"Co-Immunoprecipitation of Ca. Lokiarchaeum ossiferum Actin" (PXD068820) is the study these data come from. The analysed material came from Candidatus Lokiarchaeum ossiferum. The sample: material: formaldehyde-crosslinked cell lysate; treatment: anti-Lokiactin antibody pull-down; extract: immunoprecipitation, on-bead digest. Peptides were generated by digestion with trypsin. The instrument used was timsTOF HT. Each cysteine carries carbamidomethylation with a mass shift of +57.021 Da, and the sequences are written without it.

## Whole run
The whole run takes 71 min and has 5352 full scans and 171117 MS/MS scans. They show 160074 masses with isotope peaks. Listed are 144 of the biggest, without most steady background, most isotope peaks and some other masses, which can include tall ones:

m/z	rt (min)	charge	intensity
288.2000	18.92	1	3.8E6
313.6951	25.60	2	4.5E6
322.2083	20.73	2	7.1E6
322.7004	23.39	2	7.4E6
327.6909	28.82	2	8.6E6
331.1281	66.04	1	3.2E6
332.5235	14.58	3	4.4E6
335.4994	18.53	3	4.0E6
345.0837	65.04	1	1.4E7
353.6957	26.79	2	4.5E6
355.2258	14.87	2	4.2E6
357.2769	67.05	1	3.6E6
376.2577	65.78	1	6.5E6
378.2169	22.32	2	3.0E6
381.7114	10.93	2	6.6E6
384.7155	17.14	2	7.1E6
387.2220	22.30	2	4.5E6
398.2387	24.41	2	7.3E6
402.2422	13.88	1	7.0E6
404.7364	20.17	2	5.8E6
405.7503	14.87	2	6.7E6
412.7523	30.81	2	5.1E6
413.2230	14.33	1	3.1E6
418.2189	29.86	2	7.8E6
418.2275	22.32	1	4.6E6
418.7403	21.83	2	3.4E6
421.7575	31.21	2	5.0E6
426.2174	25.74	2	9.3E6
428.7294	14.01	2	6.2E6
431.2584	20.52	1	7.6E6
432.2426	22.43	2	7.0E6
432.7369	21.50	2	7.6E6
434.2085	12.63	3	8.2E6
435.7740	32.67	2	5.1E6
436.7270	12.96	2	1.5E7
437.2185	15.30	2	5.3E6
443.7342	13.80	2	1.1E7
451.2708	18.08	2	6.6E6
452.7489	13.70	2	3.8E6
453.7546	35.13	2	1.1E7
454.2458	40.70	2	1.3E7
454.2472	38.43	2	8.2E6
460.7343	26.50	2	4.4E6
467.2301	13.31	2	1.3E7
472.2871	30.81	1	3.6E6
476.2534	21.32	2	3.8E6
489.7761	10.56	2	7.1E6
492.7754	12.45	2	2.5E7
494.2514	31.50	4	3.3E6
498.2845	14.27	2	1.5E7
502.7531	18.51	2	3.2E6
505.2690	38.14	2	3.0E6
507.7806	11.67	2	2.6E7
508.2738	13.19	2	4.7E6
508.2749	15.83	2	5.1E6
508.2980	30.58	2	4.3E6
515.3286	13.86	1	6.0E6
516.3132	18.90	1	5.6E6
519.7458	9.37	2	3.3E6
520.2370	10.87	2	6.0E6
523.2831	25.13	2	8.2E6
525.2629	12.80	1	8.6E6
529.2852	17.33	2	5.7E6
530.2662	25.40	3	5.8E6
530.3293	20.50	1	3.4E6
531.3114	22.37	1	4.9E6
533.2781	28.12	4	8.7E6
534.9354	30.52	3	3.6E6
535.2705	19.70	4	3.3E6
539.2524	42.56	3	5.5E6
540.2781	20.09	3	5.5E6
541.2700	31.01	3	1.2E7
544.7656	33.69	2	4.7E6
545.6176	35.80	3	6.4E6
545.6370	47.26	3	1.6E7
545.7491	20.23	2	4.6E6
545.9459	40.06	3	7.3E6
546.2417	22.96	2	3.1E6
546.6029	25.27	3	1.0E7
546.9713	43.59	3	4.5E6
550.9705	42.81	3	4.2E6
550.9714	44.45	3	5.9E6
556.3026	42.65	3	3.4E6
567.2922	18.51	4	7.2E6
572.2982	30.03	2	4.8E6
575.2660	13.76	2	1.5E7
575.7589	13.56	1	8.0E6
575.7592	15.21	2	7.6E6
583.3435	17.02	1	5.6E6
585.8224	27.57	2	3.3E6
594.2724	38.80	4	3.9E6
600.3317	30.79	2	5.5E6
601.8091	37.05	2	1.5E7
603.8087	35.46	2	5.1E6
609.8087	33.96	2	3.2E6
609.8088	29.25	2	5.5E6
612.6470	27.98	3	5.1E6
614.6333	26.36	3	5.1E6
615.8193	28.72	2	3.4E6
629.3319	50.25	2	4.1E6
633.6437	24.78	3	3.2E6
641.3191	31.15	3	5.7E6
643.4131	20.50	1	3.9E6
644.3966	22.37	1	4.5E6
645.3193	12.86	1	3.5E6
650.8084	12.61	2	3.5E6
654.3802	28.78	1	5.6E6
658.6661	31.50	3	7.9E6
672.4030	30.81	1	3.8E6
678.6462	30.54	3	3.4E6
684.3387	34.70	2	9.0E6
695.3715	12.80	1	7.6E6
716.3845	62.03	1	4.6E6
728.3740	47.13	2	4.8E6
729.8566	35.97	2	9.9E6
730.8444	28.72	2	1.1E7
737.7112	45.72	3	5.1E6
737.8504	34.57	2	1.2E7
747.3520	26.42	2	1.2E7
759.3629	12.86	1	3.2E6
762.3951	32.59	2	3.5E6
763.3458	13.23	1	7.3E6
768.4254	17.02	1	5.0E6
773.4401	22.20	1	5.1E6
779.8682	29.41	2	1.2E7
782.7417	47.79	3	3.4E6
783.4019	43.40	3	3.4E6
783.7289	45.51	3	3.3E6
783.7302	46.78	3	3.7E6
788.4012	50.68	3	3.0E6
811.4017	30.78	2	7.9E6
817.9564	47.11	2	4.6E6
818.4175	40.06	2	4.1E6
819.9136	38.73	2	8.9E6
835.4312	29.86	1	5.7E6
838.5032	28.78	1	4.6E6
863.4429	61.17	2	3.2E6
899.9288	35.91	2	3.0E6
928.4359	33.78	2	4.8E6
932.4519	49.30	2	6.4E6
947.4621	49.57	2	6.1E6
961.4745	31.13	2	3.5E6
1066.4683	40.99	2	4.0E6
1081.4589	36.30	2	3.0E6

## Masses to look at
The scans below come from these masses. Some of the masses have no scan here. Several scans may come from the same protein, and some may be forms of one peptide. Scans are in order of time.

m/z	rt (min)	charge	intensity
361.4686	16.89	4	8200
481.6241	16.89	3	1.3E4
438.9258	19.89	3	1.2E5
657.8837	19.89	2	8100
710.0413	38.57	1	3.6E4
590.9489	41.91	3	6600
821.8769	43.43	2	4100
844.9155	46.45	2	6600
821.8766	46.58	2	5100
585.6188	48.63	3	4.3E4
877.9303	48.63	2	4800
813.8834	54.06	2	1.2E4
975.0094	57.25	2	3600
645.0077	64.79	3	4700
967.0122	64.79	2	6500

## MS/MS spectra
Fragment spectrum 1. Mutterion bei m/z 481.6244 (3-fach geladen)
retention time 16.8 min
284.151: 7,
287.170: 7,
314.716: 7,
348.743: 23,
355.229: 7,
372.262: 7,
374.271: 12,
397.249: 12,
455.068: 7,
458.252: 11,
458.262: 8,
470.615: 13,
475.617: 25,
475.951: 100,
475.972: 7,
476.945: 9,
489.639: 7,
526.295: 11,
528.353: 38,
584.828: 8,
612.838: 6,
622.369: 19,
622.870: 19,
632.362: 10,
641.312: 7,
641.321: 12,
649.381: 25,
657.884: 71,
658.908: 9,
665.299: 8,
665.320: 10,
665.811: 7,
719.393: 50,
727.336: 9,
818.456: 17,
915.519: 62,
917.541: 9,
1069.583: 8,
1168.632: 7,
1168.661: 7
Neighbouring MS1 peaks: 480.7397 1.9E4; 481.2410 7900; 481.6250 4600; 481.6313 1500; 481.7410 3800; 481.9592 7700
Identified fragments:
- b3, 287.170
- y3, 374.271
- b8-H2O++, 397.249
- y8++, 458.262
- p-H2O+++, 475.617
- p-NH3+++, 475.951
- b10-H2O++, 526.295
- b5, 528.353
- b11++, 584.828
- y11++, 622.369
- y11++ isotope, 622.870
- y5, 632.362
- int PVSEEV, 641.312
- y12-NH3++, 649.381
- y12++, 657.884
- y6, 719.393
- y7, 818.456
- y8, 915.519
- b10, 1069.583
- b11, 1168.661
Rank 1: KASLKPVSEEVKK, 99%
From: Uncharacterized protein (NEF87_004051, A0ABY6HWK5)

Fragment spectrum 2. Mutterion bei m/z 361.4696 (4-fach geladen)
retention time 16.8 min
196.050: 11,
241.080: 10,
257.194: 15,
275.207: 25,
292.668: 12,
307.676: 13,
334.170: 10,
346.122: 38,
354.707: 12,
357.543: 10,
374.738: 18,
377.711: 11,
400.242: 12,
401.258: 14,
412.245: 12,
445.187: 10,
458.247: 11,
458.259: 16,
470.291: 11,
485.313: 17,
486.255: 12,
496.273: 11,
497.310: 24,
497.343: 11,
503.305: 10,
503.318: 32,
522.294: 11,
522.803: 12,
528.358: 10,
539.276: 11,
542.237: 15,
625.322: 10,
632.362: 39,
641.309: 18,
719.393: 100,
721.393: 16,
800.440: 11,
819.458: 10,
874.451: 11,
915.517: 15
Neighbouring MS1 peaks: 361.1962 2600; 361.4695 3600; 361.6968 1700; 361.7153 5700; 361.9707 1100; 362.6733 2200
The same neutral mass as scan 1, at another charge and at about the same time. Recurring here: that scan's b5, y5, y6, y8 and y8++.
Identified fragments:
- y2, 275.207
- y5-H2O++, 307.676
- int SEE, 346.122
- y8++, 458.259
- y4-H2O, 485.313
- int EEVK, 486.255
- y4, 503.318
- b5, 528.358
- y5, 632.362
- int PVSEEV, 641.309
- y6, 719.393
- y7-H2O, 800.440
- y8, 915.517
Rank 1: KASLKPVSEEVKK, 90%
From: Uncharacterized protein (NEF87_004051, A0ABY6HWK5)

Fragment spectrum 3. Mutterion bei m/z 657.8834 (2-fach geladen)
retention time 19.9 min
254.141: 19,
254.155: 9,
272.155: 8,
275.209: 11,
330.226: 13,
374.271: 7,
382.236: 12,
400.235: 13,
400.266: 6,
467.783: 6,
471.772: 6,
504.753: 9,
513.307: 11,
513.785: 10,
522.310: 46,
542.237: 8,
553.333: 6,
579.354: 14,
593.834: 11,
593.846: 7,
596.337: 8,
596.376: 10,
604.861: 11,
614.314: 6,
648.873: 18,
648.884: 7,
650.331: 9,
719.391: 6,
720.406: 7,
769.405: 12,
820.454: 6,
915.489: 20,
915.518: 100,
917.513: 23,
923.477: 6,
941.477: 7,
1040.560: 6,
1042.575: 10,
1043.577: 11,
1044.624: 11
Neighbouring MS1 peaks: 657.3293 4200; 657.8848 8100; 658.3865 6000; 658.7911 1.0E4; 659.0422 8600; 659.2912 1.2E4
Compared with scan 2, this peptide measures about 128.10 Da lighter. Shared peaks include scan 2's y2, y6 and y8.
Identified fragments:
- y2, 275.209
- y3, 374.271
- y9-H2O++, 513.307
- y9++, 522.310
- b6-NH3, 579.354
- b6, 596.376
- p-H2O++, 648.884
- y6, 719.391
- y8, 915.518
- b9-H2O, 923.477
- b9, 941.477
- b10, 1040.560
Rank 1: ASLKPVSEEVKK, 90%
From: Uncharacterized protein (NEF87_004051, A0ABY6HWK5)

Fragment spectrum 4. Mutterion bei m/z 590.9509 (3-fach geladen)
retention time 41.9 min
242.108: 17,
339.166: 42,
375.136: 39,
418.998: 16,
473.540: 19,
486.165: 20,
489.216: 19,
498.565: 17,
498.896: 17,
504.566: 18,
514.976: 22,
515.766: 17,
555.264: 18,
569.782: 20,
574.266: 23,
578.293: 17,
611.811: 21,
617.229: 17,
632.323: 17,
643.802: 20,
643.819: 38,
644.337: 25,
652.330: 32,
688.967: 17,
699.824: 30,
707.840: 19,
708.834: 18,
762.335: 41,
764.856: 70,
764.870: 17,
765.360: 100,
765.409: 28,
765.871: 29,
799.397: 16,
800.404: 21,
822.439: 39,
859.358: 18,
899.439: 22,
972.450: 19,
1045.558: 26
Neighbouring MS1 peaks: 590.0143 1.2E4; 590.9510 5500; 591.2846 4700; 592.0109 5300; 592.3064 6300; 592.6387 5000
Identified fragments:
- b3-H2O, 339.166
- y9-NH3++, 569.782
- y9++, 578.293
- y10-CH4SO++, 611.811
- y10++, 643.802
- y5, 652.330
- y11++, 707.840
- y12++, 764.856
- y12++ isotope, 765.360
- y6, 799.397
- b7, 859.358
- b8, 972.450
Rank 1: ELNQMQDLFTEM[Oxidation]KK, 99%
From: Uncharacterized protein (NEF87_004051, A0ABY6HWK5)

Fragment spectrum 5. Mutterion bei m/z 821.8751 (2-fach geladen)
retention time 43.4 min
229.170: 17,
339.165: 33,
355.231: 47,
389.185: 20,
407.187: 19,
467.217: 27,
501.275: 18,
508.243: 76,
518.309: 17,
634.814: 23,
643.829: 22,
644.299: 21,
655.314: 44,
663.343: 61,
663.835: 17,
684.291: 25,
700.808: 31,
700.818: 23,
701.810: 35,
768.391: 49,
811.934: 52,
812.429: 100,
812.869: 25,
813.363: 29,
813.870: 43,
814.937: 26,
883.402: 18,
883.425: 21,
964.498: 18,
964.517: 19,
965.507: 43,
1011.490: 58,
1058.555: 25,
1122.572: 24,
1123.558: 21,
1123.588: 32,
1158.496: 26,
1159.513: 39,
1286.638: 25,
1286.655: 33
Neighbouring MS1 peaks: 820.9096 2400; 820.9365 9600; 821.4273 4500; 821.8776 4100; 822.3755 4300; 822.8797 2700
Identified fragments:
- b3-H2O, 339.165
- y3-H2O, 389.185
- b4-H2O, 467.217
- y4, 508.243
- y5, 655.314
- y11++, 700.808
- y6, 768.391
- p-H2O++, 812.869
- p-NH3++, 813.363
- p-NH3++ isotope, 813.870
- y7, 883.425
- y8, 1011.490
- y9, 1158.496
Rank 1: ELNQM[Oxidation]QDLFTEMK, 99%
From: Uncharacterized protein (NEF87_004051, A0ABY6HWK5)

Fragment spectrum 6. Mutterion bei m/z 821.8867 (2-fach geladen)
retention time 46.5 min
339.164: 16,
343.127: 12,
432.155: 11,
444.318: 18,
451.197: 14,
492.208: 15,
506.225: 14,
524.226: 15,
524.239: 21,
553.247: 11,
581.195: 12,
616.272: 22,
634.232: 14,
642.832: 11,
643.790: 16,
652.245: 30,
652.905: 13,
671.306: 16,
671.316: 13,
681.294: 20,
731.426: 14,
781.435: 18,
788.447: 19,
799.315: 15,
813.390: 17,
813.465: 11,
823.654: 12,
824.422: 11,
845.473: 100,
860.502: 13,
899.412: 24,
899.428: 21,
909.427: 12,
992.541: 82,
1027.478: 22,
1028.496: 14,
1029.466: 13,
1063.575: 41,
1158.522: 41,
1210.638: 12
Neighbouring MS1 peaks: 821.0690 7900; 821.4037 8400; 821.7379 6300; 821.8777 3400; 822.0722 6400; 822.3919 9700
Identified fragments:
- b3-H2O, 339.164
- y4-H2O, 506.225
- y4, 524.239
- b5, 616.272
- y10++, 643.790
- y5, 671.306
- y7, 899.412
- y8, 1027.478
- y9, 1158.522
Rank 1: ELNQMQDLFTEM[Oxidation]K, 90%
From: Uncharacterized protein (NEF87_004051, A0ABY6HWK5)

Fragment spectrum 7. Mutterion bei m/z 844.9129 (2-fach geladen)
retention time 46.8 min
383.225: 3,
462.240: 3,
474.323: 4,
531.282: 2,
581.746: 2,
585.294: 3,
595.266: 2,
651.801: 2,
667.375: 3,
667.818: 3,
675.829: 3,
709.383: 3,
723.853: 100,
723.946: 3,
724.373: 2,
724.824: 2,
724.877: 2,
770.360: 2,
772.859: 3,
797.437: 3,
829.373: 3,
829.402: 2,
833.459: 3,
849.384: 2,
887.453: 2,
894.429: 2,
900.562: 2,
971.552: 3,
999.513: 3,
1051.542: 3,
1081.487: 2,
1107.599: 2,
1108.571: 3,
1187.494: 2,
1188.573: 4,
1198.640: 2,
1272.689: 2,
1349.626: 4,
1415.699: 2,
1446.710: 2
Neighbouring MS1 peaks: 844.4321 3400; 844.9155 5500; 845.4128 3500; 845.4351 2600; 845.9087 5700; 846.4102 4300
Identified fragments:
- y12++, 723.853
- b9-H2O, 1081.487
- y11, 1349.626
- y12, 1446.710
Rank 1: EIPPEEFQEMQALK, 60%
From: Uncharacterized protein (NEF87_004051, A0ABY6HWK5), if the peptide is right

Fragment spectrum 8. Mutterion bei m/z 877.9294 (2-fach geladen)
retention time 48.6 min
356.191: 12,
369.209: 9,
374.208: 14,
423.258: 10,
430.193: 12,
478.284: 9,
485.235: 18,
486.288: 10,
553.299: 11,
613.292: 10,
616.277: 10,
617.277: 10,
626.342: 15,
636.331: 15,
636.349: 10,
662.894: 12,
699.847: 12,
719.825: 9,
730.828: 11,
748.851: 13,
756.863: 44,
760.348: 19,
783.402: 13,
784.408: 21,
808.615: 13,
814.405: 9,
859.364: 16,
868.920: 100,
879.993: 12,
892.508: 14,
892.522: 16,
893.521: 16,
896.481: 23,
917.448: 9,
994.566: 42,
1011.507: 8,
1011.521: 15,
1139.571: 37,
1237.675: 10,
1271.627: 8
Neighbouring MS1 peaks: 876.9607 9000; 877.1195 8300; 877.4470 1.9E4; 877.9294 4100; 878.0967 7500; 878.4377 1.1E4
Relative to scan 4, the neutral mass is about 15.99 Da lighter. Recurring here: scan 4's b7. Shifted by that mass, divided by the ion's charge: that scan's y5 to 636.331, y6 to 783.402, y11++ to 699.847, y12++ to 756.863.
Identified fragments:
- int LNQ, 356.191
- b4, 485.235
- b5, 616.277
- y5, 636.331
- y11++, 699.847
- y12++, 756.863
- y6, 783.402
- b7, 859.364
- p-H2O++, 868.920
- y7, 896.481
- y8, 1011.521
- y9, 1139.571
Rank 1: ELNQMQDLFTEMKK, 99%
From: Uncharacterized protein (NEF87_004051, A0ABY6HWK5)

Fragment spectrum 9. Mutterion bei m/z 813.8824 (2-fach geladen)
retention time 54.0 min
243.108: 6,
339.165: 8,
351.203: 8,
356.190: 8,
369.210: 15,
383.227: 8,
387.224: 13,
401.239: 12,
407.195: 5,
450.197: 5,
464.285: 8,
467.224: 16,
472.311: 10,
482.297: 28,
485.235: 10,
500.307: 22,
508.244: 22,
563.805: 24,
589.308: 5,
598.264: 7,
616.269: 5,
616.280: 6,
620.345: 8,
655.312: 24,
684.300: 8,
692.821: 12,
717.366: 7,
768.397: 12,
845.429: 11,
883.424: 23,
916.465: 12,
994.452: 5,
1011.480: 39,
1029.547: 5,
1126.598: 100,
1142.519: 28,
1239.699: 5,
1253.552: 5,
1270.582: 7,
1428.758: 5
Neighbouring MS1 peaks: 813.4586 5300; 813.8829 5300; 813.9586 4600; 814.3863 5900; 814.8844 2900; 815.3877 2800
Against scan 5, this peptide measures about 15.99 Da lighter. Recurring here: that scan's y4, y5, y6, y7 and y8. Shifted by that mass, divided by the ion's charge: scan 5's y9 to 1142.519, y11++ to 692.821.
Identified fragments:
- int NQ, 243.108
- b3-H2O, 339.165
- int LNQ, 356.190
- y3, 407.195
- b4-H2O, 467.224
- b4, 485.235
- y4, 508.244
- b5-H2O, 598.264
- b5, 616.280
- y5, 655.312
- y11-NH3++, 684.300
- y11++, 692.821
- y6, 768.397
- y7, 883.424
- y8-NH3, 994.452
- y8, 1011.480
- y9, 1142.519
- y10-NH3, 1253.552
- y10, 1270.582
Rank 1: ELNQMQDLFTEMK, 99%
From: Uncharacterized protein (NEF87_004051, A0ABY6HWK5)

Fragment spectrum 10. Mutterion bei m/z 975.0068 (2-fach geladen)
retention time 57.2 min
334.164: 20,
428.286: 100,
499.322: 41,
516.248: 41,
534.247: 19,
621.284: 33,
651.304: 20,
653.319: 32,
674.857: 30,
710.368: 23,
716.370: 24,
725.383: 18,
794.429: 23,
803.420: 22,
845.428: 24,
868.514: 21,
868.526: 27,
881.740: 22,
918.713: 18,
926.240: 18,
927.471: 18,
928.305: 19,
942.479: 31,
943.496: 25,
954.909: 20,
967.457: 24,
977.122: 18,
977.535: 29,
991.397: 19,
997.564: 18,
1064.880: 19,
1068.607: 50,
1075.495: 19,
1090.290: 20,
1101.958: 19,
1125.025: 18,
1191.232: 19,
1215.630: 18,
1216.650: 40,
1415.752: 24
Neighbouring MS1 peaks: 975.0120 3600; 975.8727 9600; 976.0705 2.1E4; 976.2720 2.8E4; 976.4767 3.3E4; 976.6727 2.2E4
Identified fragments:
- y4, 428.286
- y5, 499.322
- b5-H2O, 516.248
- b5, 534.247
- b6, 621.284
- b7-H2O, 716.370
- y15++, 794.429
- y8, 868.526
- y9, 997.564
- y10, 1068.607
- y11, 1215.630
- y13, 1415.752
Rank 1: FDVTASLM[Oxidation]AEIQQAPALK, 99%
From: Uncharacterized protein (NEF87_004051, A0ABY6HWK5)

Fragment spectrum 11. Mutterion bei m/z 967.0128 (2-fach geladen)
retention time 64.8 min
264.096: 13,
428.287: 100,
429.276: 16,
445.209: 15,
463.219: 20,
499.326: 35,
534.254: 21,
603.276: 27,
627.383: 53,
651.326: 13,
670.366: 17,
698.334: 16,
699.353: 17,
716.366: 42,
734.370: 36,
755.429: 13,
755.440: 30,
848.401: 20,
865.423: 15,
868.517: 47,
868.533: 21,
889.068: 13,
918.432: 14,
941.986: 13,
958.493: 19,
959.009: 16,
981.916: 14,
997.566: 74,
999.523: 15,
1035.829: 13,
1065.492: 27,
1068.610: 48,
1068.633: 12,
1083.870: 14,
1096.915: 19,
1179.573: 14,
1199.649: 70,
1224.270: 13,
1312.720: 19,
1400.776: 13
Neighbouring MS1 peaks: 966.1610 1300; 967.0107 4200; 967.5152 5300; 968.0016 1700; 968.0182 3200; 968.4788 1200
Compared with scan 10, the neutral mass is about 15.99 Da lighter. Shared peaks include that scan's b5, y4, y5, y8, y9 and y10. Shifted by that mass: that scan's y11 to 1199.649.
Identified fragments:
- y4, 428.287
- b4-H2O, 445.209
- b4, 463.219
- y5, 499.326
- b5, 534.254
- b6-H2O, 603.276
- y6, 627.383
- b7-H2O, 716.366
- b7, 734.370
- y7, 755.440
- b8, 865.423
- y8, 868.533
- b9-H2O, 918.432
- p-NH3++, 958.493
- y9, 997.566
- b10, 1065.492
- y10, 1068.610
- y11, 1199.649
- y12, 1312.720
Rank 1: FDVTASLMAEIQQAPALK, 99%
From: Uncharacterized protein (NEF87_004051, A0ABY6HWK5)

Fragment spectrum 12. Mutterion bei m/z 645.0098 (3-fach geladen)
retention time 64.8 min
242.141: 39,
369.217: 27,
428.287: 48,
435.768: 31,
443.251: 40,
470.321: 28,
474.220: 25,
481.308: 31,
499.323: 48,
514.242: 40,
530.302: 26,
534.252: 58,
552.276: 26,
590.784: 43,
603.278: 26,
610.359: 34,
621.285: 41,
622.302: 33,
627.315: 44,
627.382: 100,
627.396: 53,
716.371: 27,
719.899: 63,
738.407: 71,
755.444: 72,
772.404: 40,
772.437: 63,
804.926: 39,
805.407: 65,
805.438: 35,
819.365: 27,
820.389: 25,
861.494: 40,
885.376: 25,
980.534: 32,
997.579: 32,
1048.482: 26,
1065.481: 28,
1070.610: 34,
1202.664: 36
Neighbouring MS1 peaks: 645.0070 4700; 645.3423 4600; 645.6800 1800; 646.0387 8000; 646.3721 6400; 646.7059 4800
Same neutral mass as scan 11, in a different charge state and at about the same time. Shared peaks include scan 11's b5, b10, y4, y5, y6, y7 and y9.
Identified fragments:
- y4, 428.287
- y5, 499.323
- b5, 534.252
- b6-H2O, 603.278
- y6-NH3, 610.359
- b6, 621.285
- y6, 627.382
- b7-H2O, 716.371
- y7-NH3, 738.407
- y7, 755.444
- y9-NH3, 980.534
- y9, 997.579
- b10, 1065.481
Rank 1: FDVTASLMAEIQQAPALK, 90%
From: Uncharacterized protein (NEF87_004051, A0ABY6HWK5)

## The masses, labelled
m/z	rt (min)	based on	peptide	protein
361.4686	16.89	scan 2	KASLKPVSEEVKK	Uncharacterized protein (A0ABY6HWK5)
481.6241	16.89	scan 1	KASLKPVSEEVKK	Uncharacterized protein (A0ABY6HWK5)
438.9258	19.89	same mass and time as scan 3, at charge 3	ASLKPVSEEVKK	Uncharacterized protein (A0ABY6HWK5)
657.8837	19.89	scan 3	ASLKPVSEEVKK	Uncharacterized protein (A0ABY6HWK5)
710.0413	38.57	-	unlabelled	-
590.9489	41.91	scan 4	ELNQMQDLFTEM[Oxidation]KK	Uncharacterized protein (A0ABY6HWK5)
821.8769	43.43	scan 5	ELNQM[Oxidation]QDLFTEMK	Uncharacterized protein (A0ABY6HWK5)
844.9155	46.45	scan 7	EIPPEEFQEMQALK (uncertain)	Uncharacterized protein (A0ABY6HWK5), if the peptide is right
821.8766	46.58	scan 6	ELNQMQDLFTEM[Oxidation]K	Uncharacterized protein (A0ABY6HWK5)
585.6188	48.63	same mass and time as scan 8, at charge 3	ELNQMQDLFTEMKK	Uncharacterized protein (A0ABY6HWK5)
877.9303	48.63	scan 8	ELNQMQDLFTEMKK	Uncharacterized protein (A0ABY6HWK5)
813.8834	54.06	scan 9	ELNQMQDLFTEMK	Uncharacterized protein (A0ABY6HWK5)
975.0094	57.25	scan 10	FDVTASLM[Oxidation]AEIQQAPALK	Uncharacterized protein (A0ABY6HWK5)
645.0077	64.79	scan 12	FDVTASLMAEIQQAPALK	Uncharacterized protein (A0ABY6HWK5)
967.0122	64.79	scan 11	FDVTASLMAEIQQAPALK	Uncharacterized protein (A0ABY6HWK5)

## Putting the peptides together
- Scans 1, 2, 3, 4, 5, 6, 8, 9, 10, 11 and 12: 5 peptides of Uncharacterized protein (NEF87_004051, A0ABY6HWK5). These scans cover residues 294-319 and 343-360 of its 488 residues. Scan 7 may belong here too.